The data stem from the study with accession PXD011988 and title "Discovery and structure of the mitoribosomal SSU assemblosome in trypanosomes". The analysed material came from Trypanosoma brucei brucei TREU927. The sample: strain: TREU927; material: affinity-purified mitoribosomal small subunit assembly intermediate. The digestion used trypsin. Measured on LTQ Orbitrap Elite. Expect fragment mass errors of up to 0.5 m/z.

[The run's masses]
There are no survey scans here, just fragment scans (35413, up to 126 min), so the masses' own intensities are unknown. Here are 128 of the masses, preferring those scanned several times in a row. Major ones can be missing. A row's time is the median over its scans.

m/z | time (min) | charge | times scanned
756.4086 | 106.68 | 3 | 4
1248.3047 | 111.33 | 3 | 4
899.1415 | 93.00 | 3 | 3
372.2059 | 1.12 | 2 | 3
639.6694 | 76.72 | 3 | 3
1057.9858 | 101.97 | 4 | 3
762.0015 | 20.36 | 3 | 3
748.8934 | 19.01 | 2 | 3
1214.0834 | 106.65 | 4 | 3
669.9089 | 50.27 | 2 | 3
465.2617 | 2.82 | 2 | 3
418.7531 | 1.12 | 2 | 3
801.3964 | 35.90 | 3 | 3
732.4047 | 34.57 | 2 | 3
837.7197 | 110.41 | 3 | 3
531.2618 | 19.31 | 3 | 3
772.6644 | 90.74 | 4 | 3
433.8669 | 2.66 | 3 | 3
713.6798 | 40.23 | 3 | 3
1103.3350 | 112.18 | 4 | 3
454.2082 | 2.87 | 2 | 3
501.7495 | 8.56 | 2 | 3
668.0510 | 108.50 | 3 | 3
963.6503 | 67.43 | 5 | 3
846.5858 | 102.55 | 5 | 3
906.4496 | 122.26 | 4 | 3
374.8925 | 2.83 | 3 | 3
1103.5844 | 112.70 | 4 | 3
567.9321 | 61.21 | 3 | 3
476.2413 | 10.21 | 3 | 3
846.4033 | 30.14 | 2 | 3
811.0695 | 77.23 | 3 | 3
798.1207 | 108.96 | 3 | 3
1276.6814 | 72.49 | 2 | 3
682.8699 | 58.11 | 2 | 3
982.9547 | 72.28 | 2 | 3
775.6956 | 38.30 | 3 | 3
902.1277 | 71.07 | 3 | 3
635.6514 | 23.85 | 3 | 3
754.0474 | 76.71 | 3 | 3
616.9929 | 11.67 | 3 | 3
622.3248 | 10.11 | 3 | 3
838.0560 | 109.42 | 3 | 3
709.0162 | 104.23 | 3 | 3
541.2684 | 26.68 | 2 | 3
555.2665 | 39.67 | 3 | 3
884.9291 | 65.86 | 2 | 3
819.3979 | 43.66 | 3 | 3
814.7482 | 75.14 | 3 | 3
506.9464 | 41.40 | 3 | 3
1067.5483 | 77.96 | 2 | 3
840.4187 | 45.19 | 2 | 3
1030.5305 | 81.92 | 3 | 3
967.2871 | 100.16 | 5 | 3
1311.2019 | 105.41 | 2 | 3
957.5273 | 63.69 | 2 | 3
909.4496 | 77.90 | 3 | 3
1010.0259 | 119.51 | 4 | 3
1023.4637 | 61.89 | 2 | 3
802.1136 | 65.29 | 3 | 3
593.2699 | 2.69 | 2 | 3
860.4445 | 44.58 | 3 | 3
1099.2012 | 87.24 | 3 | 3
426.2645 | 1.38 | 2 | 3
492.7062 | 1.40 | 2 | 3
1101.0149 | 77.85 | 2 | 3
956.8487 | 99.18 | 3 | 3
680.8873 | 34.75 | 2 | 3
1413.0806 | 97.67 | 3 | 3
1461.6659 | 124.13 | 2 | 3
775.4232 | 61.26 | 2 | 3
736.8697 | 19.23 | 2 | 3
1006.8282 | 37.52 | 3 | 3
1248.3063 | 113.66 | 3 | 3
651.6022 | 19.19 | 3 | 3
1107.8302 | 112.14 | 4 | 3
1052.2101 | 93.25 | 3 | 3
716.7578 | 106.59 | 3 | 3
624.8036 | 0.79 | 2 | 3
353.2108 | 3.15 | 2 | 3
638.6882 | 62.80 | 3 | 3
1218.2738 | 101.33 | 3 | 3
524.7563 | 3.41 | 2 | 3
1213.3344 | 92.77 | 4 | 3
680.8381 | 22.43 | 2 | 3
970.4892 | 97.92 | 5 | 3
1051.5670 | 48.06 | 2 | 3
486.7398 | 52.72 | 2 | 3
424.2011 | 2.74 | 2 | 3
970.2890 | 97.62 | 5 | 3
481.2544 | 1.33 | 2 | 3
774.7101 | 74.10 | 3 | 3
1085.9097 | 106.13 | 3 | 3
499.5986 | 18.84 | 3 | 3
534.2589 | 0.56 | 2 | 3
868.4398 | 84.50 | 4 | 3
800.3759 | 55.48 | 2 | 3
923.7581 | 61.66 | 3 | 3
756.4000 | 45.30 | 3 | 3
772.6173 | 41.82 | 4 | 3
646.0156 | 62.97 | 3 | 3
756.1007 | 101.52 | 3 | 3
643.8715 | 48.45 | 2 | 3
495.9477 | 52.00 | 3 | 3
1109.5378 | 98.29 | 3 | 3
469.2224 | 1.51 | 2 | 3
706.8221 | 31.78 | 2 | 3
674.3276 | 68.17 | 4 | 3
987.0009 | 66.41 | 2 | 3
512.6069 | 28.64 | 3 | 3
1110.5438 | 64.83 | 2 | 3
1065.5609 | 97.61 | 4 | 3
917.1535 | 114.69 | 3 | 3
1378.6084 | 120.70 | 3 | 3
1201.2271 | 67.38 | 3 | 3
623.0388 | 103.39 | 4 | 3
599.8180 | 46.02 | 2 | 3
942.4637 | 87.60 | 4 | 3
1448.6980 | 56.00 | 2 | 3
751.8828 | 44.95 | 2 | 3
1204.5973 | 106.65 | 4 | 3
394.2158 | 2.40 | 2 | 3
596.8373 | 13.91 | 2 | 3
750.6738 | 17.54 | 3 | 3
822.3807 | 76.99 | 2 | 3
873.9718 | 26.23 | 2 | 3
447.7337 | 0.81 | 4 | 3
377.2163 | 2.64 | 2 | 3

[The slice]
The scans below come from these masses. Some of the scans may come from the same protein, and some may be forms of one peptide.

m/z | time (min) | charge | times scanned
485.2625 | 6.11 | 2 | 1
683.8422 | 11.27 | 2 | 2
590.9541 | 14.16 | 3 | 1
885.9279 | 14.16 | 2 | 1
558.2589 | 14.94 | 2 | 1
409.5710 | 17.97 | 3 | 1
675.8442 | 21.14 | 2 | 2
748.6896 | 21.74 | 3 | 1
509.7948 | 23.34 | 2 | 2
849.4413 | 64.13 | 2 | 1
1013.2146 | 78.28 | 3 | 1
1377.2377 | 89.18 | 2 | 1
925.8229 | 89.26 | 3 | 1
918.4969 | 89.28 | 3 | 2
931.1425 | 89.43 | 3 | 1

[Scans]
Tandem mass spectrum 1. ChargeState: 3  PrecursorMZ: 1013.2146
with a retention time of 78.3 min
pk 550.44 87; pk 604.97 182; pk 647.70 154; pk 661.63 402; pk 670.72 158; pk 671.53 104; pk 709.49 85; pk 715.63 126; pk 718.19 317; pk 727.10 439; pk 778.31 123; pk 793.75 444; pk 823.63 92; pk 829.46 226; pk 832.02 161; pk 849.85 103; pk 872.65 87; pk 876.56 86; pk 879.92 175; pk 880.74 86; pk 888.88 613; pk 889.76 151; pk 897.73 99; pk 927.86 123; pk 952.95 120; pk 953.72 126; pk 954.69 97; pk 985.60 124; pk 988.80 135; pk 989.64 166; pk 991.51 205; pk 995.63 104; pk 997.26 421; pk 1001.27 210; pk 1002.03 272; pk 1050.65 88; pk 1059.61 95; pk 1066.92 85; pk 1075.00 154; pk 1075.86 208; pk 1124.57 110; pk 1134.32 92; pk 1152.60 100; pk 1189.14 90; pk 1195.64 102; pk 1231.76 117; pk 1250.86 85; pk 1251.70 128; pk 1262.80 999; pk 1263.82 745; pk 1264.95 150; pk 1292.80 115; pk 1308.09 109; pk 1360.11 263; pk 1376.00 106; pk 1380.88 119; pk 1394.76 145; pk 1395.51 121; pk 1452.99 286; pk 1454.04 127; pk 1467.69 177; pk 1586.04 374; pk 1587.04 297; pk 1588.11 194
First choice: QRGSNASQPDGAGIIPLLPIVYETTIGAAK
Match confidence: strong
Source protein: Uncharacterized protein (25N14.160, Q586K1)
Matched peaks:
pk 550.44 87 = unassigned; pk 604.97 182 = unassigned; pk 647.70 154 = unassigned; pk 661.63 402 = y7; pk 670.72 158 = unassigned; pk 671.53 104 = unassigned; pk 709.49 85 = unassigned; pk 715.63 126 = unassigned; pk 718.19 317 = b15-H2O 2+; pk 727.10 439 = b15 2+; pk 778.31 123 = unassigned; pk 793.75 444 = y15 2+; pk 823.63 92 = unassigned; pk 829.46 226 = b8; pk 832.02 161 = b17 2+; pk 849.85 103 = unassigned; pk 872.65 87 = unassigned; pk 876.56 86 = unassigned; pk 879.92 175 = unassigned; pk 880.74 86 = unassigned; pk 888.88 613 = b18 2+; pk 889.76 151 = unassigned; pk 897.73 99 = unassigned; pk 927.86 123 = unassigned; pk 952.95 120 = unassigned; pk 953.72 126 = y9; pk 954.69 97 = y9 isotope; pk 985.60 124 = unassigned; pk 988.80 135 = unassigned; pk 989.64 166 = unassigned; pk 991.51 205 = unassigned; pk 995.63 104 = unassigned; pk 997.26 421 = unassigned; pk 1001.27 210 = unassigned; pk 1002.03 272 = unassigned; pk 1050.65 88 = unassigned; pk 1059.61 95 = unassigned; pk 1066.92 85 = unassigned; pk 1075.00 154 = unassigned; pk 1075.86 208 = unassigned; pk 1124.57 110 = unassigned; pk 1134.32 92 = unassigned; pk 1152.60 100 = b12-NH3; pk 1189.14 90 = b23 2+; pk 1195.64 102 = unassigned; pk 1231.76 117 = unassigned; pk 1250.86 85 = unassigned; pk 1251.70 128 = unassigned; pk 1262.80 999 = y12; pk 1263.82 745 = y12 isotope; pk 1264.95 150 = unassigned; pk 1292.80 115 = unassigned; pk 1308.09 109 = unassigned; pk 1360.11 263 = unassigned; pk 1376.00 106 = unassigned; pk 1380.88 119 = unassigned; pk 1394.76 145 = unassigned; pk 1395.51 121 = unassigned; pk 1452.99 286 = unassigned; pk 1454.04 127 = unassigned; pk 1467.69 177 = unassigned; pk 1586.04 374 = y15; pk 1587.04 297 = y15 isotope; pk 1588.11 194 = unassigned

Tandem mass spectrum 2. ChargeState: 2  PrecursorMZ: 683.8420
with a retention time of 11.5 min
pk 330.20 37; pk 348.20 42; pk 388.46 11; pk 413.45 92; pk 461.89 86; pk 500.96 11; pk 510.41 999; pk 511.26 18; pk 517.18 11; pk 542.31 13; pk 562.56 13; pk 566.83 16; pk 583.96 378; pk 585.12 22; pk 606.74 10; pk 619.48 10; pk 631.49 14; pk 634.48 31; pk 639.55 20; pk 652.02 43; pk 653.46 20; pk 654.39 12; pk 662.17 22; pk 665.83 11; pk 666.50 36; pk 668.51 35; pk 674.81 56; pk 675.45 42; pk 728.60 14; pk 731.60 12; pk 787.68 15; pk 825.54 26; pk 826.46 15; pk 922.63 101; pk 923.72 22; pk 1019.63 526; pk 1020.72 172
First choice: VTM(+15.99)PPPPGGEVGGR
Match confidence: very strong
Source protein: Ribosomal protein L9 domain-containing protein (Tb05.6E7.50, Q57UC5)
Matched peaks:
pk 330.20 37 = b3-H2O; pk 348.20 42 = b3; pk 388.46 11 = unassigned; pk 413.45 92 = y9 2+; pk 461.89 86 = y10 2+; pk 500.96 11 = unassigned; pk 510.41 999 = y11 2+; pk 511.26 18 = unassigned; pk 517.18 11 = unassigned; pk 542.31 13 = unassigned; pk 562.56 13 = unassigned; pk 566.83 16 = unassigned; pk 583.96 378 = y12 2+; pk 585.12 22 = unassigned; pk 606.74 10 = unassigned; pk 619.48 10 = unassigned; pk 631.49 14 = unassigned; pk 634.48 31 = y13 2+; pk 639.55 20 = unassigned; pk 652.02 43 = unassigned; pk 653.46 20 = unassigned; pk 654.39 12 = unassigned; pk 662.17 22 = unassigned; pk 665.83 11 = unassigned; pk 666.50 36 = unassigned; pk 668.51 35 = unassigned; pk 674.81 56 = precursor-H2O 2+; pk 675.45 42 = unassigned; pk 728.60 14 = unassigned; pk 731.60 12 = unassigned; pk 787.68 15 = unassigned; pk 825.54 26 = y9; pk 826.46 15 = y9 isotope; pk 922.63 101 = y10; pk 923.72 22 = y10 isotope; pk 1019.63 526 = y11; pk 1020.72 172 = y11 isotope

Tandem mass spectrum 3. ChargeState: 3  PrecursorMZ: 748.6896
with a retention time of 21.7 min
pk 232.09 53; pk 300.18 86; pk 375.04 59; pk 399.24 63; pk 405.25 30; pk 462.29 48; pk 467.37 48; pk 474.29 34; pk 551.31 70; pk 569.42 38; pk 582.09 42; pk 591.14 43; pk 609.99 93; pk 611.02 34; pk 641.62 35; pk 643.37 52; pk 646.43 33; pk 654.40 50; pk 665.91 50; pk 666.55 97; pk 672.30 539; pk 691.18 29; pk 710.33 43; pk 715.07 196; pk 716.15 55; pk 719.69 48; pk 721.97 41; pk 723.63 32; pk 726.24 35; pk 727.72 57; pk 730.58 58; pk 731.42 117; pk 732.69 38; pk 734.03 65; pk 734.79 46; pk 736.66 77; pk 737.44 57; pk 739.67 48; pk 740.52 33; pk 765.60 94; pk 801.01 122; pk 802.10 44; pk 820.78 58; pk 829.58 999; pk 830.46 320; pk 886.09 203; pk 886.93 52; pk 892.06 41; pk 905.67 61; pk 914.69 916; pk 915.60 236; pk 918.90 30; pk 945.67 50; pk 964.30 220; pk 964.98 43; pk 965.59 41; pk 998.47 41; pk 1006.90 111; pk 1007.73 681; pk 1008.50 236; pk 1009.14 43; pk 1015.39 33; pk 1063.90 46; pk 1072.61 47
First choice: TESVGIGATHEVEGEGAKMEGR
Match confidence: very strong
Source protein: Uncharacterized protein (25N14.160, Q586K1)
Matched peaks:
pk 232.09 53 = y2; pk 300.18 86 = b3-H2O; pk 375.04 59 = unassigned; pk 399.24 63 = b4-H2O; pk 405.25 30 = unassigned; pk 462.29 48 = unassigned; pk 467.37 48 = unassigned; pk 474.29 34 = unassigned; pk 551.31 70 = unassigned; pk 569.42 38 = unassigned; pk 582.09 42 = unassigned; pk 591.14 43 = unassigned; pk 609.99 93 = y18 3+; pk 611.02 34 = unassigned; pk 641.62 35 = unassigned; pk 643.37 52 = unassigned; pk 646.43 33 = y12 2+; pk 654.40 50 = unassigned; pk 665.91 50 = unassigned; pk 666.55 97 = unassigned; pk 672.30 539 = y20 3+; pk 691.18 29 = unassigned; pk 710.33 43 = unassigned; pk 715.07 196 = y13 2+ or y21 3+; pk 716.15 55 = unassigned; pk 719.69 48 = unassigned; pk 721.97 41 = unassigned; pk 723.63 32 = unassigned; pk 726.24 35 = unassigned; pk 727.72 57 = unassigned; pk 730.58 58 = unassigned; pk 731.42 117 = y7-NH3; pk 732.69 38 = unassigned; pk 734.03 65 = unassigned; pk 734.79 46 = unassigned; pk 736.66 77 = unassigned; pk 737.44 57 = unassigned; pk 739.67 48 = unassigned; pk 740.52 33 = unassigned; pk 765.60 94 = y14 2+; pk 801.01 122 = y15 2+; pk 802.10 44 = unassigned; pk 820.78 58 = unassigned; pk 829.58 999 = y16 2+; pk 830.46 320 = unassigned; pk 886.09 203 = y17 2+; pk 886.93 52 = unassigned; pk 892.06 41 = unassigned; pk 905.67 61 = unassigned; pk 914.69 916 = y18 2+; pk 915.60 236 = unassigned; pk 918.90 30 = unassigned; pk 945.67 50 = unassigned; pk 964.30 220 = y19 2+; pk 964.98 43 = unassigned; pk 965.59 41 = unassigned; pk 998.47 41 = unassigned; pk 1006.90 111 = b20 2+; pk 1007.73 681 = y20 2+; pk 1008.50 236 = unassigned; pk 1009.14 43 = unassigned; pk 1015.39 33 = unassigned; pk 1063.90 46 = unassigned; pk 1072.61 47 = unassigned

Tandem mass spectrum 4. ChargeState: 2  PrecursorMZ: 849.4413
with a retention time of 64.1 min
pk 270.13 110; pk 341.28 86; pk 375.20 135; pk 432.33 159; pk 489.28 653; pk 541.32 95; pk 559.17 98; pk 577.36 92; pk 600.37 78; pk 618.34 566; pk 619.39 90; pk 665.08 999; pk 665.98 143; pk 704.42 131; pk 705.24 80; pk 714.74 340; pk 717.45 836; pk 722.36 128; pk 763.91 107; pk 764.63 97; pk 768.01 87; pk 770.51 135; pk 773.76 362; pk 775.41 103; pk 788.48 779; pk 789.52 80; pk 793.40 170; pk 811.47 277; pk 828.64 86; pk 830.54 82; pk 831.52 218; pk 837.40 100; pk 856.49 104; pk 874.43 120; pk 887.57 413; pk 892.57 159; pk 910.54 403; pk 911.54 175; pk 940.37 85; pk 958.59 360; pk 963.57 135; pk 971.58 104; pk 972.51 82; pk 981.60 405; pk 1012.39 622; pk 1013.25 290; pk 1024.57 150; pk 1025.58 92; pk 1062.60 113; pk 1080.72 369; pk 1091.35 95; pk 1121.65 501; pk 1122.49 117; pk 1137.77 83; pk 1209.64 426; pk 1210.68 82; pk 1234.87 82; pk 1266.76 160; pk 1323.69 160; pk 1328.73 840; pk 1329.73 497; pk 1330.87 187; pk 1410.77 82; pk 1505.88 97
First choice: GAFSTLYAVAVEGGSIR
Match confidence: strong
Source protein: Uncharacterized protein (25N14.160, Q586K1)
Matched peaks:
pk 270.13 110 = unassigned; pk 341.28 86 = unassigned; pk 375.20 135 = y3; pk 432.33 159 = y4; pk 489.28 653 = y5; pk 541.32 95 = unassigned; pk 559.17 98 = unassigned; pk 577.36 92 = b6; pk 600.37 78 = y6-H2O; pk 618.34 566 = y6; pk 619.39 90 = y6 isotope; pk 665.08 999 = unassigned; pk 665.98 143 = unassigned; pk 704.42 131 = unassigned; pk 705.24 80 = unassigned; pk 714.74 340 = unassigned; pk 717.45 836 = y7; pk 722.36 128 = b7-H2O; pk 763.91 107 = unassigned; pk 764.63 97 = unassigned; pk 768.01 87 = unassigned; pk 770.51 135 = y8-H2O; pk 773.76 362 = unassigned; pk 775.41 103 = unassigned; pk 788.48 779 = y8; pk 789.52 80 = y8 isotope; pk 793.40 170 = b8-H2O; pk 811.47 277 = b8; pk 828.64 86 = unassigned; pk 830.54 82 = unassigned; pk 831.52 218 = unassigned; pk 837.40 100 = unassigned; pk 856.49 104 = unassigned; pk 874.43 120 = unassigned; pk 887.57 413 = y9; pk 892.57 159 = b9-H2O; pk 910.54 403 = b9; pk 911.54 175 = b9 isotope; pk 940.37 85 = unassigned; pk 958.59 360 = y10; pk 963.57 135 = b10-H2O; pk 971.58 104 = unassigned; pk 972.51 82 = unassigned; pk 981.60 405 = b10; pk 1012.39 622 = unassigned; pk 1013.25 290 = unassigned; pk 1024.57 150 = unassigned; pk 1025.58 92 = unassigned; pk 1062.60 113 = b11-H2O; pk 1080.72 369 = b11; pk 1091.35 95 = unassigned; pk 1121.65 501 = y11; pk 1122.49 117 = y11 isotope; pk 1137.77 83 = unassigned; pk 1209.64 426 = b12; pk 1210.68 82 = b12 isotope; pk 1234.87 82 = y12; pk 1266.76 160 = b13; pk 1323.69 160 = b14; pk 1328.73 840 = unassigned; pk 1329.73 497 = unassigned; pk 1330.87 187 = unassigned; pk 1410.77 82 = b15; pk 1505.88 97 = b16-H2O

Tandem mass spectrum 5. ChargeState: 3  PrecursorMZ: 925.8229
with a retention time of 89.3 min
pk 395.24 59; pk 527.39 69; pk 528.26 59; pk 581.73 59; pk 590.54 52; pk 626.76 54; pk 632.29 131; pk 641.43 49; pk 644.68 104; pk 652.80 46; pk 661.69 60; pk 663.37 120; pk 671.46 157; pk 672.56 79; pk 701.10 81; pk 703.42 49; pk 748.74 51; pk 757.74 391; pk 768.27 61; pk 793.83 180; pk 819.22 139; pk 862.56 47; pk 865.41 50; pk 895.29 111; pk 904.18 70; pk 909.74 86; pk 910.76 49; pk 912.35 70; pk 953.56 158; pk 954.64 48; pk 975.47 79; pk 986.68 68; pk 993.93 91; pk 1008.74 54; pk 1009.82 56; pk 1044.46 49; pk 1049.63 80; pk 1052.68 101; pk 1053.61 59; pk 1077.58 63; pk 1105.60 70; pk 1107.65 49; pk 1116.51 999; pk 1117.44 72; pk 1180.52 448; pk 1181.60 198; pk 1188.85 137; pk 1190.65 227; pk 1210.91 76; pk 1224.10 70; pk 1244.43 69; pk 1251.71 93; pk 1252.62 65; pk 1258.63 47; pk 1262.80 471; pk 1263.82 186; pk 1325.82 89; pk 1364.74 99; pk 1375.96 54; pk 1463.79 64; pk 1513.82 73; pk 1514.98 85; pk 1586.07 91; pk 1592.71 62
First choice: no reliable match

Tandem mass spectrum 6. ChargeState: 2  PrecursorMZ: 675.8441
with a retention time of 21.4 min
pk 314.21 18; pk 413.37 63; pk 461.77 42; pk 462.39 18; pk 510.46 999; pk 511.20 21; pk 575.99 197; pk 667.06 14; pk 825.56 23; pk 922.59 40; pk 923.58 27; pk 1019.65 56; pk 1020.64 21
Compared with scan 2, the neutral mass is about 16.00 Da lighter. Recurring here: scan 2's y9, y9 2+, y10, y10 2+, y11 and y11 2+. Moved by the same mass, divided by the ion's charge: that scan's y12 2+ to 575.99.
First choice: VTMPPPPGGEVGGR
Match confidence: strong
Source protein: Ribosomal protein L9 domain-containing protein (Tb05.6E7.50, Q57UC5)
Matched peaks:
pk 314.21 18 = b3-H2O; pk 413.37 63 = y9 2+; pk 461.77 42 = y10 2+; pk 462.39 18 = unassigned; pk 510.46 999 = y11 2+; pk 511.20 21 = unassigned; pk 575.99 197 = y12 2+; pk 667.06 14 = unassigned; pk 825.56 23 = y9; pk 922.59 40 = y10; pk 923.58 27 = y10 isotope; pk 1019.65 56 = y11; pk 1020.64 21 = y11 isotope

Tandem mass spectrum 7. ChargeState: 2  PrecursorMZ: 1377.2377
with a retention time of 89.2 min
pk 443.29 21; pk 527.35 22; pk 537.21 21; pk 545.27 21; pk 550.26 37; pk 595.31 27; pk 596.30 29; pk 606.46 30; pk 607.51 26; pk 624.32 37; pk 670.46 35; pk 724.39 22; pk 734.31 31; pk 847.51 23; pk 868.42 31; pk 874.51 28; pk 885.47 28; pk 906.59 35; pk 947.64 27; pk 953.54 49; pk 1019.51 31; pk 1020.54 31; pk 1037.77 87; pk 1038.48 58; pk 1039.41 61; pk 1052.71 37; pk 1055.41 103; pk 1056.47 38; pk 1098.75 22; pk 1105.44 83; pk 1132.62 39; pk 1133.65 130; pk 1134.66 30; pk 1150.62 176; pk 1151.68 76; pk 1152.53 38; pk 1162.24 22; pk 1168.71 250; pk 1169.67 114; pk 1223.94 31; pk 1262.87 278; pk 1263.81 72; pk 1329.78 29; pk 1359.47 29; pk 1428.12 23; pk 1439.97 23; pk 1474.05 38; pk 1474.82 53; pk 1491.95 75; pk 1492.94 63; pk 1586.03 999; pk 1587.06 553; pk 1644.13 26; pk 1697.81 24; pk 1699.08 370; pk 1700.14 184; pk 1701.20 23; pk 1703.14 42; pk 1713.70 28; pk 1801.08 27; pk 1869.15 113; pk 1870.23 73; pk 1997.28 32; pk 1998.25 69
Against scan 1, the neutral mass is about 284.16 Da lighter. The peaks in common include scan 1's y9, y12 and y15. Shifted by that mass: scan 1's b8 to 545.27 (b6 here).
First choice: GSNASQPDGAGIIPLLPIVYETTIGAAK
Match confidence: strong
Source protein: Uncharacterized protein (25N14.160, Q586K1)
Matched peaks:
pk 443.29 21 = unassigned; pk 527.35 22 = b6-H2O; pk 537.21 21 = unassigned; pk 545.27 21 = b6; pk 550.26 37 = unassigned; pk 595.31 27 = unassigned; pk 596.30 29 = unassigned; pk 606.46 30 = unassigned; pk 607.51 26 = unassigned; pk 624.32 37 = b7-H2O; pk 670.46 35 = unassigned; pk 724.39 22 = unassigned; pk 734.31 31 = unassigned; pk 847.51 23 = unassigned; pk 868.42 31 = b10-NH3; pk 874.51 28 = unassigned; pk 885.47 28 = b10; pk 906.59 35 = y17 2+; pk 947.64 27 = unassigned; pk 953.54 49 = y9; pk 1019.51 31 = unassigned; pk 1020.54 31 = unassigned; pk 1037.77 87 = b12-H2O; pk 1038.48 58 = b12-NH3; pk 1039.41 61 = unassigned; pk 1052.71 37 = y10; pk 1055.41 103 = b12; pk 1056.47 38 = b12 isotope; pk 1098.75 22 = unassigned; pk 1105.44 83 = y22 2+; pk 1132.62 39 = unassigned; pk 1133.65 130 = unassigned; pk 1134.66 30 = unassigned; pk 1150.62 176 = b13-H2O; pk 1151.68 76 = unassigned; pk 1152.53 38 = unassigned; pk 1162.24 22 = unassigned; pk 1168.71 250 = b13; pk 1169.67 114 = b13 isotope; pk 1223.94 31 = unassigned; pk 1262.87 278 = y12; pk 1263.81 72 = y12 isotope; pk 1329.78 29 = unassigned; pk 1359.47 29 = unassigned; pk 1428.12 23 = unassigned; pk 1439.97 23 = unassigned; pk 1474.05 38 = b16-H2O; pk 1474.82 53 = b16-NH3; pk 1491.95 75 = b16; pk 1492.94 63 = b16 isotope; pk 1586.03 999 = y15; pk 1587.06 553 = y15 isotope; pk 1644.13 26 = unassigned; pk 1697.81 24 = unassigned; pk 1699.08 370 = y16; pk 1700.14 184 = y16 isotope; pk 1701.20 23 = unassigned; pk 1703.14 42 = unassigned; pk 1713.70 28 = unassigned; pk 1801.08 27 = b19; pk 1869.15 113 = y18; pk 1870.23 73 = y18 isotope; pk 1997.28 32 = y20; pk 1998.25 69 = unassigned

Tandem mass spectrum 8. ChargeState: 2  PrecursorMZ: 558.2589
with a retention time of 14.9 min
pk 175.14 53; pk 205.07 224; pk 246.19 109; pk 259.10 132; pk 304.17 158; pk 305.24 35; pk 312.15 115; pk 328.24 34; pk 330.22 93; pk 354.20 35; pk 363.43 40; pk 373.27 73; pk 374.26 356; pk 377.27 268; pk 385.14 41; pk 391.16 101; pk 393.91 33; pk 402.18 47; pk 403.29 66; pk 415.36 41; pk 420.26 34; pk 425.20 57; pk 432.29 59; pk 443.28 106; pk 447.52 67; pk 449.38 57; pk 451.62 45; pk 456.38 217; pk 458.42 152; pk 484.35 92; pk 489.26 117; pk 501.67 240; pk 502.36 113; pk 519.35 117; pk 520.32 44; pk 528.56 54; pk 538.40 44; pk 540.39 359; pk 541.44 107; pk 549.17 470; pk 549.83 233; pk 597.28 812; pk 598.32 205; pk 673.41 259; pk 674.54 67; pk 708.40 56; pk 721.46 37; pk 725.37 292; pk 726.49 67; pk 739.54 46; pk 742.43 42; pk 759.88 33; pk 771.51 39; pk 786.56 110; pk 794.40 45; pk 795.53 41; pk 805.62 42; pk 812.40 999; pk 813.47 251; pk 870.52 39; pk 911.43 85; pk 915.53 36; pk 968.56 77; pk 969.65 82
First choice: FGVSQGYSDR
Match confidence: very strong
Source protein: Ribosomal protein L9 domain-containing protein (Tb05.6E7.50, Q57UC5)
Matched peaks:
pk 175.14 53 = y1; pk 205.07 224 = b2; pk 246.19 109 = unassigned; pk 259.10 132 = unassigned; pk 304.17 158 = b3; pk 305.24 35 = unassigned; pk 312.15 115 = unassigned; pk 328.24 34 = unassigned; pk 330.22 93 = unassigned; pk 354.20 35 = unassigned; pk 363.43 40 = unassigned; pk 373.27 73 = b4-H2O; pk 374.26 356 = unassigned; pk 377.27 268 = y3; pk 385.14 41 = unassigned; pk 391.16 101 = b4; pk 393.91 33 = unassigned; pk 402.18 47 = unassigned; pk 403.29 66 = unassigned; pk 415.36 41 = unassigned; pk 420.26 34 = unassigned; pk 425.20 57 = unassigned; pk 432.29 59 = unassigned; pk 443.28 106 = unassigned; pk 447.52 67 = unassigned; pk 449.38 57 = unassigned; pk 451.62 45 = unassigned; pk 456.38 217 = y8 2+; pk 458.42 152 = unassigned; pk 484.35 92 = unassigned; pk 489.26 117 = unassigned; pk 501.67 240 = unassigned; pk 502.36 113 = b5-NH3; pk 519.35 117 = b5; pk 520.32 44 = b5 isotope; pk 528.56 54 = unassigned; pk 538.40 44 = unassigned; pk 540.39 359 = y4; pk 541.44 107 = y4 isotope; pk 549.17 470 = precursor-H2O 2+; pk 549.83 233 = unassigned; pk 597.28 812 = y5; pk 598.32 205 = y5 isotope; pk 673.41 259 = unassigned; pk 674.54 67 = unassigned; pk 708.40 56 = y6-NH3; pk 721.46 37 = b7-H2O; pk 725.37 292 = y6; pk 726.49 67 = y6 isotope; pk 739.54 46 = unassigned; pk 742.43 42 = unassigned; pk 759.88 33 = unassigned; pk 771.51 39 = unassigned; pk 786.56 110 = unassigned; pk 794.40 45 = y7-H2O; pk 795.53 41 = unassigned; pk 805.62 42 = unassigned; pk 812.40 999 = y7; pk 813.47 251 = y7 isotope; pk 870.52 39 = unassigned; pk 911.43 85 = y8; pk 915.53 36 = unassigned; pk 968.56 77 = y9; pk 969.65 82 = unassigned

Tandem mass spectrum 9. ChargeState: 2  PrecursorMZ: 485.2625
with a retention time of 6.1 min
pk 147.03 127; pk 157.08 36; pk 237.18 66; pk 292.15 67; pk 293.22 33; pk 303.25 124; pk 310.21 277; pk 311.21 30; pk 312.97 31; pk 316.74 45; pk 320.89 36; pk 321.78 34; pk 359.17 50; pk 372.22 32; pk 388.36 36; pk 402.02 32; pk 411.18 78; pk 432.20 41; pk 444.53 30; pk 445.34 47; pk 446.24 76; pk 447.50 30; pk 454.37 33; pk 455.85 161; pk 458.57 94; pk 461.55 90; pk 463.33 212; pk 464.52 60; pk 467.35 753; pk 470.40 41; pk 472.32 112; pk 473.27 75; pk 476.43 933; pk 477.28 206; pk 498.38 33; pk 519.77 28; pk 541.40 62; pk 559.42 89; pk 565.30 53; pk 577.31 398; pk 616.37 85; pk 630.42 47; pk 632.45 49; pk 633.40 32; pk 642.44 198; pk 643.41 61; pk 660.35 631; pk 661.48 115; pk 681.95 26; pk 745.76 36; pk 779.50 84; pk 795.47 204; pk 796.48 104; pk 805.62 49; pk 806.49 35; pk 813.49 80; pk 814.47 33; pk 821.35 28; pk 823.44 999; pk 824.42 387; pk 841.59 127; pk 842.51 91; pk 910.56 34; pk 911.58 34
First choice: RMALSTYK
Match confidence: very strong
Source protein: Ribosomal protein L9 domain-containing protein (Tb05.6E7.50, Q57UC5)
Matched peaks:
pk 147.03 127 = y1; pk 157.08 36 = unassigned; pk 237.18 66 = unassigned; pk 292.15 67 = y2-H2O; pk 293.22 33 = unassigned; pk 303.25 124 = unassigned; pk 310.21 277 = y2; pk 311.21 30 = unassigned; pk 312.97 31 = unassigned; pk 316.74 45 = unassigned; pk 320.89 36 = unassigned; pk 321.78 34 = unassigned; pk 359.17 50 = b3; pk 372.22 32 = unassigned; pk 388.36 36 = unassigned; pk 402.02 32 = unassigned; pk 411.18 78 = y3; pk 432.20 41 = unassigned; pk 444.53 30 = unassigned; pk 445.34 47 = unassigned; pk 446.24 76 = unassigned; pk 447.50 30 = unassigned; pk 454.37 33 = b4-H2O; pk 455.85 161 = unassigned; pk 458.57 94 = unassigned; pk 461.55 90 = unassigned; pk 463.33 212 = unassigned; pk 464.52 60 = unassigned; pk 467.35 753 = unassigned; pk 470.40 41 = unassigned; pk 472.32 112 = b4; pk 473.27 75 = unassigned; pk 476.43 933 = precursor-H2O 2+; pk 477.28 206 = unassigned; pk 498.38 33 = y4; pk 519.77 28 = unassigned; pk 541.40 62 = b5-H2O; pk 559.42 89 = b5; pk 565.30 53 = unassigned; pk 577.31 398 = unassigned; pk 616.37 85 = unassigned; pk 630.42 47 = unassigned; pk 632.45 49 = unassigned; pk 633.40 32 = unassigned; pk 642.44 198 = b6-H2O; pk 643.41 61 = unassigned; pk 660.35 631 = b6; pk 661.48 115 = b6 isotope; pk 681.95 26 = unassigned; pk 745.76 36 = unassigned; pk 779.50 84 = unassigned; pk 795.47 204 = y7-H2O or a7; pk 796.48 104 = unassigned; pk 805.62 49 = unassigned; pk 806.49 35 = unassigned; pk 813.49 80 = y7; pk 814.47 33 = y7 isotope; pk 821.35 28 = unassigned; pk 823.44 999 = b7; pk 824.42 387 = b7 isotope; pk 841.59 127 = unassigned; pk 842.51 91 = unassigned; pk 910.56 34 = unassigned; pk 911.58 34 = unassigned

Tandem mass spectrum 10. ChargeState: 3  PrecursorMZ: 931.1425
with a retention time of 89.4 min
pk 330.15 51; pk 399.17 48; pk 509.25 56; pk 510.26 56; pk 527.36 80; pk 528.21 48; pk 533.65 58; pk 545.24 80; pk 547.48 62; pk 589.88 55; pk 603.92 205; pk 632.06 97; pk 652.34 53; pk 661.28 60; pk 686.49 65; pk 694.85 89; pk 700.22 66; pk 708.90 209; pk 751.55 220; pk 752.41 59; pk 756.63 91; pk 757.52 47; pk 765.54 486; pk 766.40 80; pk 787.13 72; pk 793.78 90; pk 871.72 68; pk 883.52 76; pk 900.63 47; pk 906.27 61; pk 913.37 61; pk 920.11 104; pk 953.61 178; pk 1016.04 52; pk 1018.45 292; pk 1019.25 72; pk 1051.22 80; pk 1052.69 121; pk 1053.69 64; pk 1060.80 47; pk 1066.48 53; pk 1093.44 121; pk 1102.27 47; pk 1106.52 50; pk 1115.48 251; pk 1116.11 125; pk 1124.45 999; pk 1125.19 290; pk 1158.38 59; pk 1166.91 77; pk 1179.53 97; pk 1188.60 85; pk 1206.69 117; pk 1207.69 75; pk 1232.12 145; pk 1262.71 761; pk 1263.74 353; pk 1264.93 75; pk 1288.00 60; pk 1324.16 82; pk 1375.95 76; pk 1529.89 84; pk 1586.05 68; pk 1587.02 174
First choice: not identified

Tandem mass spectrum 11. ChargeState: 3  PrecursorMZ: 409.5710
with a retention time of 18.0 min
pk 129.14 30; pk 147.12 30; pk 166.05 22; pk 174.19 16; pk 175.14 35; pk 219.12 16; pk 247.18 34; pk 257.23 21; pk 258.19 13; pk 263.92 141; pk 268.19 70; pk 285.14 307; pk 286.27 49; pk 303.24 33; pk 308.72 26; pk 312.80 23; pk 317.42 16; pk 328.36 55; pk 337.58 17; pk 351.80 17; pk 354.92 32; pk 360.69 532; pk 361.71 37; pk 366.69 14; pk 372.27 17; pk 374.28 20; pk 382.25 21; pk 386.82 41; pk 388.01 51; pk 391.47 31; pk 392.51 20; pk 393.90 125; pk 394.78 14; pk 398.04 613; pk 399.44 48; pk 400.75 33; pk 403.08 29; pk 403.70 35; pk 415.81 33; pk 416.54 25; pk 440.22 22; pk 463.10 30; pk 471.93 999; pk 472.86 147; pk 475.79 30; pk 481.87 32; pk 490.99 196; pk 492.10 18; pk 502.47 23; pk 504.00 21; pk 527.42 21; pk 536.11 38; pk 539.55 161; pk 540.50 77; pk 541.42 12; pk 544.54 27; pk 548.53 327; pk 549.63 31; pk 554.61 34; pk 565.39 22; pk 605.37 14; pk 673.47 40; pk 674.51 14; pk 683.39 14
First choice: FHLGVEQLKR
Match confidence: very strong
Source protein: Uncharacterized protein (25N14.160, Q586K1)
Matched peaks:
pk 129.14 30 = unassigned; pk 147.12 30 = unassigned; pk 166.05 22 = unassigned; pk 174.19 16 = unassigned; pk 175.14 35 = y1; pk 219.12 16 = unassigned; pk 247.18 34 = unassigned; pk 257.23 21 = a2; pk 258.19 13 = unassigned; pk 263.92 141 = unassigned; pk 268.19 70 = unassigned; pk 285.14 307 = b2; pk 286.27 49 = unassigned; pk 303.24 33 = y2; pk 308.72 26 = unassigned; pk 312.80 23 = unassigned; pk 317.42 16 = unassigned; pk 328.36 55 = unassigned; pk 337.58 17 = unassigned; pk 351.80 17 = unassigned; pk 354.92 32 = unassigned; pk 360.69 532 = y9 3+; pk 361.71 37 = unassigned; pk 366.69 14 = unassigned; pk 372.27 17 = unassigned; pk 374.28 20 = unassigned; pk 382.25 21 = unassigned; pk 386.82 41 = y6 2+; pk 388.01 51 = unassigned; pk 391.47 31 = unassigned; pk 392.51 20 = unassigned; pk 393.90 125 = unassigned; pk 394.78 14 = unassigned; pk 398.04 613 = b3; pk 399.44 48 = unassigned; pk 400.75 33 = unassigned; pk 403.08 29 = unassigned; pk 403.70 35 = unassigned; pk 415.81 33 = unassigned; pk 416.54 25 = unassigned; pk 440.22 22 = unassigned; pk 463.10 30 = unassigned; pk 471.93 999 = y8 2+; pk 472.86 147 = unassigned; pk 475.79 30 = unassigned; pk 481.87 32 = unassigned; pk 490.99 196 = unassigned; pk 492.10 18 = unassigned; pk 502.47 23 = unassigned; pk 504.00 21 = unassigned; pk 527.42 21 = unassigned; pk 536.11 38 = unassigned; pk 539.55 161 = unassigned; pk 540.50 77 = unassigned; pk 541.42 12 = unassigned; pk 544.54 27 = unassigned; pk 548.53 327 = unassigned; pk 549.63 31 = unassigned; pk 554.61 34 = unassigned; pk 565.39 22 = unassigned; pk 605.37 14 = unassigned; pk 673.47 40 = y5; pk 674.51 14 = y5 isotope; pk 683.39 14 = b6

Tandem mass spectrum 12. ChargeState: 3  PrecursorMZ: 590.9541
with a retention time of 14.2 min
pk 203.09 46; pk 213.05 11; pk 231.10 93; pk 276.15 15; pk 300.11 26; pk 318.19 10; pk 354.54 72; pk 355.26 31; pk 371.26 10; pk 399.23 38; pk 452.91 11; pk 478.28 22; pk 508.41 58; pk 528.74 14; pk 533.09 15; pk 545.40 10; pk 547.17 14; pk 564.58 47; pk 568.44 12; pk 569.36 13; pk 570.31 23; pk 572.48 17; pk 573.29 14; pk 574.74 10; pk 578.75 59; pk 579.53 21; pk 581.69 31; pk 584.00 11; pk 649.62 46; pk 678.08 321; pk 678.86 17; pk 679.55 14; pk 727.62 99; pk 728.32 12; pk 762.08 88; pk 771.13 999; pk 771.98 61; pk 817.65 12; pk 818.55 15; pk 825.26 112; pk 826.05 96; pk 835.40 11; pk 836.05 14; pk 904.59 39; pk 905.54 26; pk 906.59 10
Relative to scan 3, this peptide measures about 473.21 Da lighter. Shifted by that mass, divided by the ion's charge: scan 3's y15 2+ to 564.58 (y11 2+ here), y17 2+ to 649.62 (y13 2+ here), y18 2+ to 678.08 (y14 2+ here), y19 2+ to 727.62 (y15 2+ here), y20 2+ to 771.13 (y16 2+ here).
First choice: TESVGIGATHEVEGEGAK
Match confidence: very strong
Source protein: Uncharacterized protein (25N14.160, Q586K1)
Matched peaks:
pk 203.09 46 = a2; pk 213.05 11 = unassigned; pk 231.10 93 = b2; pk 276.15 15 = unassigned; pk 300.11 26 = b3-H2O; pk 318.19 10 = unassigned; pk 354.54 72 = unassigned; pk 355.26 31 = unassigned; pk 371.26 10 = unassigned; pk 399.23 38 = b4-H2O; pk 452.91 11 = unassigned; pk 478.28 22 = y9 2+; pk 508.41 58 = unassigned; pk 528.74 14 = unassigned; pk 533.09 15 = unassigned; pk 545.40 10 = unassigned; pk 547.17 14 = unassigned; pk 564.58 47 = y11 2+; pk 568.44 12 = unassigned; pk 569.36 13 = unassigned; pk 570.31 23 = unassigned; pk 572.48 17 = unassigned; pk 573.29 14 = unassigned; pk 574.74 10 = unassigned; pk 578.75 59 = unassigned; pk 579.53 21 = unassigned; pk 581.69 31 = unassigned; pk 584.00 11 = unassigned; pk 649.62 46 = y13 2+; pk 678.08 321 = y14 2+; pk 678.86 17 = unassigned; pk 679.55 14 = unassigned; pk 727.62 99 = y15 2+; pk 728.32 12 = unassigned; pk 762.08 88 = y16-H2O 2+; pk 771.13 999 = y16 2+; pk 771.98 61 = unassigned; pk 817.65 12 = unassigned; pk 818.55 15 = unassigned; pk 825.26 112 = unassigned; pk 826.05 96 = unassigned; pk 835.40 11 = unassigned; pk 836.05 14 = unassigned; pk 904.59 39 = unassigned; pk 905.54 26 = unassigned; pk 906.59 10 = unassigned

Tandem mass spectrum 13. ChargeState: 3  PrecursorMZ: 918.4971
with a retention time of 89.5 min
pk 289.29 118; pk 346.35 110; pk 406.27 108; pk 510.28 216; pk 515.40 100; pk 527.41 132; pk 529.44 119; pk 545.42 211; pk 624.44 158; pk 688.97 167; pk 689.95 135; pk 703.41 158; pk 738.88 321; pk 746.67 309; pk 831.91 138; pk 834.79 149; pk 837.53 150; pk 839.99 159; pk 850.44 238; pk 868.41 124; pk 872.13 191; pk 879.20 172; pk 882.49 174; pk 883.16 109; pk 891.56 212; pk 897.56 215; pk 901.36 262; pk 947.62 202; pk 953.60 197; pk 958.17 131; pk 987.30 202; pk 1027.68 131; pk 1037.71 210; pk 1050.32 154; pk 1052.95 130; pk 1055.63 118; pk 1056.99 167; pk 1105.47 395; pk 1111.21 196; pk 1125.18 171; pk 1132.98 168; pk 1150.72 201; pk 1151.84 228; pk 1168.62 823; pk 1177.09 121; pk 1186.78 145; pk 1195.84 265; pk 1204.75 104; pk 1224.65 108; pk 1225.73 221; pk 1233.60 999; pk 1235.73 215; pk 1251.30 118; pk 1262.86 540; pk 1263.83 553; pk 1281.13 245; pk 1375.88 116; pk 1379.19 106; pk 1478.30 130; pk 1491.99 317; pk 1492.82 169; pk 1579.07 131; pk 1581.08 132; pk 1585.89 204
Same neutral mass as scan 7, in a different charge state and at about the same time. Recurring here: scan 7's b6, b12, b13, b16, y9, y12, y15 and y22 2+.
First choice: GSNASQPDGAGIIPLLPIVYETTIGAAK
Match confidence: strong
Source protein: Uncharacterized protein (25N14.160, Q586K1)
Matched peaks:
pk 289.29 118 = y3; pk 346.35 110 = y4; pk 406.27 108 = unassigned; pk 510.28 216 = unassigned; pk 515.40 100 = unassigned; pk 527.41 132 = unassigned; pk 529.44 119 = unassigned; pk 545.42 211 = b6; pk 624.44 158 = b7-H2O or b14-H2O 2+; pk 688.97 167 = unassigned; pk 689.95 135 = unassigned; pk 703.41 158 = unassigned; pk 738.88 321 = unassigned; pk 746.67 309 = b16 2+; pk 831.91 138 = unassigned; pk 834.79 149 = unassigned; pk 837.53 150 = unassigned; pk 839.99 159 = unassigned; pk 850.44 238 = y16 2+; pk 868.41 124 = b10-NH3; pk 872.13 191 = unassigned; pk 879.20 172 = unassigned; pk 882.49 174 = unassigned; pk 883.16 109 = unassigned; pk 891.56 212 = unassigned; pk 897.56 215 = unassigned; pk 901.36 262 = b19 2+; pk 947.62 202 = unassigned; pk 953.60 197 = y9; pk 958.17 131 = unassigned; pk 987.30 202 = unassigned; pk 1027.68 131 = unassigned; pk 1037.71 210 = unassigned; pk 1050.32 154 = unassigned; pk 1052.95 130 = unassigned; pk 1055.63 118 = b12; pk 1056.99 167 = y21 2+; pk 1105.47 395 = y22 2+; pk 1111.21 196 = unassigned; pk 1125.18 171 = unassigned; pk 1132.98 168 = unassigned; pk 1150.72 201 = b13-H2O; pk 1151.84 228 = unassigned; pk 1168.62 823 = b13; pk 1177.09 121 = unassigned; pk 1186.78 145 = unassigned; pk 1195.84 265 = b24-H2O 2+; pk 1204.75 104 = b24 2+; pk 1224.65 108 = unassigned; pk 1225.73 221 = unassigned; pk 1233.60 999 = b25 2+; pk 1235.73 215 = unassigned; pk 1251.30 118 = unassigned; pk 1262.86 540 = y12; pk 1263.83 553 = unassigned; pk 1281.13 245 = unassigned; pk 1375.88 116 = y13; pk 1379.19 106 = unassigned; pk 1478.30 130 = unassigned; pk 1491.99 317 = b16; pk 1492.82 169 = b16 isotope; pk 1579.07 131 = unassigned; pk 1581.08 132 = unassigned; pk 1585.89 204 = y15

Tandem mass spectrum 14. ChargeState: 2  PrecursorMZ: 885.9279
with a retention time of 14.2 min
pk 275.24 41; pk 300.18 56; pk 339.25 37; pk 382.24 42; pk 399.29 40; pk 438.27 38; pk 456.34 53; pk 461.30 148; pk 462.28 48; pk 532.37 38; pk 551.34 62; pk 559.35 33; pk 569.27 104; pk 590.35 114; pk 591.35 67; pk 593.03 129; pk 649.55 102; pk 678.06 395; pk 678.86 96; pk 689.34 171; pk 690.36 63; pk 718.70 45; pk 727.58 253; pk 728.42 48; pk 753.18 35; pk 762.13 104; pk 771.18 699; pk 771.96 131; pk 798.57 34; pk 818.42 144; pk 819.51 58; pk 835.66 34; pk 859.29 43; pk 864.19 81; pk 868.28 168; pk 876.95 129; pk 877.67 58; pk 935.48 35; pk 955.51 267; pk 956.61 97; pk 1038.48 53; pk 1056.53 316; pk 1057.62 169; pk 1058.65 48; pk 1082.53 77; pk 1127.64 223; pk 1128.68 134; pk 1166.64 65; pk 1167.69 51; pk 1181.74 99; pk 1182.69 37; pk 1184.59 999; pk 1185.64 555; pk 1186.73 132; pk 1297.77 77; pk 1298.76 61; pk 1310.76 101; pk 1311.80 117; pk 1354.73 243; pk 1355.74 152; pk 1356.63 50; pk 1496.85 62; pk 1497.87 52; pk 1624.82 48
Same neutral mass as scan 12, in a different charge state and at about the same time. The peaks in common include that scan's y13 2+, y14 2+, y15 2+ and y16 2+.
First choice: TESVGIGATHEVEGEGAK
Match confidence: very strong
Source protein: Uncharacterized protein (25N14.160, Q586K1)
Matched peaks:
pk 275.24 41 = y3; pk 300.18 56 = b3-H2O; pk 339.25 37 = unassigned; pk 382.24 42 = unassigned; pk 399.29 40 = b4-H2O; pk 438.27 38 = unassigned; pk 456.34 53 = b5-H2O; pk 461.30 148 = y5; pk 462.28 48 = y5 isotope; pk 532.37 38 = unassigned; pk 551.34 62 = unassigned; pk 559.35 33 = a6; pk 569.27 104 = b6-H2O; pk 590.35 114 = y6; pk 591.35 67 = unassigned; pk 593.03 129 = y12 2+; pk 649.55 102 = y13 2+; pk 678.06 395 = y14 2+; pk 678.86 96 = unassigned; pk 689.34 171 = y7; pk 690.36 63 = y7 isotope; pk 718.70 45 = unassigned; pk 727.58 253 = y15 2+; pk 728.42 48 = unassigned; pk 753.18 35 = unassigned; pk 762.13 104 = y16-H2O 2+; pk 771.18 699 = y16 2+; pk 771.96 131 = unassigned; pk 798.57 34 = b9-H2O; pk 818.42 144 = y8; pk 819.51 58 = y8 isotope; pk 835.66 34 = y17 2+; pk 859.29 43 = unassigned; pk 864.19 81 = unassigned; pk 868.28 168 = unassigned; pk 876.95 129 = precursor-H2O 2+; pk 877.67 58 = unassigned; pk 935.48 35 = b10-H2O; pk 955.51 267 = y9; pk 956.61 97 = y9 isotope; pk 1038.48 53 = y10-H2O; pk 1056.53 316 = y10; pk 1057.62 169 = y10 isotope; pk 1058.65 48 = unassigned; pk 1082.53 77 = b11; pk 1127.64 223 = y11; pk 1128.68 134 = y11 isotope; pk 1166.64 65 = y12-H2O; pk 1167.69 51 = y12-H2O isotope; pk 1181.74 99 = b12; pk 1182.69 37 = b12 isotope; pk 1184.59 999 = y12; pk 1185.64 555 = y12 isotope; pk 1186.73 132 = unassigned; pk 1297.77 77 = y13; pk 1298.76 61 = y13 isotope; pk 1310.76 101 = b13; pk 1311.80 117 = unassigned; pk 1354.73 243 = y14; pk 1355.74 152 = y14 isotope; pk 1356.63 50 = unassigned; pk 1496.85 62 = b15; pk 1497.87 52 = b15 isotope; pk 1624.82 48 = b17

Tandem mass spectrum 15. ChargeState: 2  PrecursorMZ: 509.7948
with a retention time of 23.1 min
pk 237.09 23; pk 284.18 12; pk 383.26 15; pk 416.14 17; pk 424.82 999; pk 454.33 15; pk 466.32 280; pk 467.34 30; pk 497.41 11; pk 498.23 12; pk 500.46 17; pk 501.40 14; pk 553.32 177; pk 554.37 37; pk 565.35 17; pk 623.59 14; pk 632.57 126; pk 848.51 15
First choice: VAPWVPPPR
Match confidence: strong
Source protein: Ribosomal protein L9 domain-containing protein (Tb05.6E7.50, Q57UC5)
Matched peaks:
pk 237.09 23 = unassigned; pk 284.18 12 = unassigned; pk 383.26 15 = unassigned; pk 416.14 17 = unassigned; pk 424.82 999 = y7 2+; pk 454.33 15 = unassigned; pk 466.32 280 = y4; pk 467.34 30 = y4 isotope; pk 497.41 11 = unassigned; pk 498.23 12 = unassigned; pk 500.46 17 = unassigned; pk 501.40 14 = unassigned; pk 553.32 177 = b5; pk 554.37 37 = b5 isotope; pk 565.35 17 = unassigned; pk 623.59 14 = unassigned; pk 632.57 126 = b6-H2O; pk 848.51 15 = unassigned

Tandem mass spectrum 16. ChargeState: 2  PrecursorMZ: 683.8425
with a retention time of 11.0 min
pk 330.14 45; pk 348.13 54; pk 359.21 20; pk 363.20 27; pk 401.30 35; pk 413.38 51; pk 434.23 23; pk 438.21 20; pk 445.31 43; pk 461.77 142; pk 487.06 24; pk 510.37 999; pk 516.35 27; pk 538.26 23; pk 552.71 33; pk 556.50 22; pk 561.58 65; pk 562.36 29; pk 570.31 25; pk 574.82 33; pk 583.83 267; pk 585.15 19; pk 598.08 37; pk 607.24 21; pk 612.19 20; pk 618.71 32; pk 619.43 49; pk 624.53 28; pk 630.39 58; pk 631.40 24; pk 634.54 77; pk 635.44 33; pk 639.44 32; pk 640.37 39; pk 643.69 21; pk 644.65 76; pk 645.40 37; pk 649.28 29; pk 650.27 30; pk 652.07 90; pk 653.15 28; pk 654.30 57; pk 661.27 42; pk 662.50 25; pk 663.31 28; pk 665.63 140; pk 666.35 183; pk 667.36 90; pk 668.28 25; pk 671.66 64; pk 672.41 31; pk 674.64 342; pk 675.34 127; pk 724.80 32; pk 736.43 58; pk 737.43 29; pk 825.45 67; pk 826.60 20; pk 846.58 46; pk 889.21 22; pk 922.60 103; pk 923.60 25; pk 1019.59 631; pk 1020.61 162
The same precursor as scan 2 and at about the same time. Recurring here: that scan's b3, y9, y10, y10 2+, y11, y11 2+ and y12 2+.
First choice: VTM(+15.99)PPPPGGEVGGR
Match confidence: very strong
Source protein: Ribosomal protein L9 domain-containing protein (Tb05.6E7.50, Q57UC5)
Matched peaks:
pk 330.14 45 = b3-H2O; pk 348.13 54 = b3; pk 359.21 20 = unassigned; pk 363.20 27 = unassigned; pk 401.30 35 = unassigned; pk 413.38 51 = unassigned; pk 434.23 23 = unassigned; pk 438.21 20 = unassigned; pk 445.31 43 = b4; pk 461.77 142 = y10 2+; pk 487.06 24 = unassigned; pk 510.37 999 = y11 2+; pk 516.35 27 = unassigned; pk 538.26 23 = unassigned; pk 552.71 33 = unassigned; pk 556.50 22 = unassigned; pk 561.58 65 = unassigned; pk 562.36 29 = unassigned; pk 570.31 25 = unassigned; pk 574.82 33 = unassigned; pk 583.83 267 = y12 2+; pk 585.15 19 = unassigned; pk 598.08 37 = unassigned; pk 607.24 21 = unassigned; pk 612.19 20 = unassigned; pk 618.71 32 = unassigned; pk 619.43 49 = unassigned; pk 624.53 28 = unassigned; pk 630.39 58 = unassigned; pk 631.40 24 = unassigned; pk 634.54 77 = unassigned; pk 635.44 33 = unassigned; pk 639.44 32 = b6; pk 640.37 39 = unassigned; pk 643.69 21 = unassigned; pk 644.65 76 = unassigned; pk 645.40 37 = unassigned; pk 649.28 29 = unassigned; pk 650.27 30 = unassigned; pk 652.07 90 = unassigned; pk 653.15 28 = unassigned; pk 654.30 57 = unassigned; pk 661.27 42 = unassigned; pk 662.50 25 = unassigned; pk 663.31 28 = unassigned; pk 665.63 140 = unassigned; pk 666.35 183 = unassigned; pk 667.36 90 = unassigned; pk 668.28 25 = unassigned; pk 671.66 64 = unassigned; pk 672.41 31 = unassigned; pk 674.64 342 = precursor-H2O 2+; pk 675.34 127 = unassigned; pk 724.80 32 = unassigned; pk 736.43 58 = b7; pk 737.43 29 = b7 isotope; pk 825.45 67 = y9; pk 826.60 20 = y9 isotope; pk 846.58 46 = unassigned; pk 889.21 22 = unassigned; pk 922.60 103 = y10; pk 923.60 25 = y10 isotope; pk 1019.59 631 = y11; pk 1020.61 162 = y11 isotope

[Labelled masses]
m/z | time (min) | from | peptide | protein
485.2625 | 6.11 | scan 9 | RMALSTYK | Tb05.6E7.50
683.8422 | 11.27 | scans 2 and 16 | VTM(+15.99)PPPPGGEVGGR | Tb05.6E7.50
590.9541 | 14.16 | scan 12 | TESVGIGATHEVEGEGAK | 25N14.160
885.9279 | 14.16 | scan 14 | TESVGIGATHEVEGEGAK | 25N14.160
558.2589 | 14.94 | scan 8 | FGVSQGYSDR | Tb05.6E7.50
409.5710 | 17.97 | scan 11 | FHLGVEQLKR | 25N14.160
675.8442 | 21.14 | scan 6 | VTMPPPPGGEVGGR | Tb05.6E7.50
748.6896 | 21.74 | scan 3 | TESVGIGATHEVEGEGAKMEGR | 25N14.160
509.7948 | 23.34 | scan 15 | VAPWVPPPR | Tb05.6E7.50
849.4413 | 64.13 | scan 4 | GAFSTLYAVAVEGGSIR | 25N14.160
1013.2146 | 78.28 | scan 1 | QRGSNASQPDGAGIIPLLPIVYETTIGAAK | 25N14.160
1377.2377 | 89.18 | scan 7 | GSNASQPDGAGIIPLLPIVYETTIGAAK | 25N14.160
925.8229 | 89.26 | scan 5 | unknown | -
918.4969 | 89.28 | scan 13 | GSNASQPDGAGIIPLLPIVYETTIGAAK | 25N14.160
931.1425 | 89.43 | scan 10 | unknown | -

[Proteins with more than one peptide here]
- Scans 1, 3, 4, 7, 11, 12, 13 and 14: 6 peptides of Uncharacterized protein (25N14.160, Q586K1). These scans cover residues 771-780, 797-826, 833-849 and 992-1013 of its 1039 residues.
- Scans 2, 6, 8, 9, 15 and 16: 4 peptides of Ribosomal protein L9 domain-containing protein (Tb05.6E7.50, Q57UC5). These scans cover residues 9-17, 22-45 and 54-61 of its 263 residues.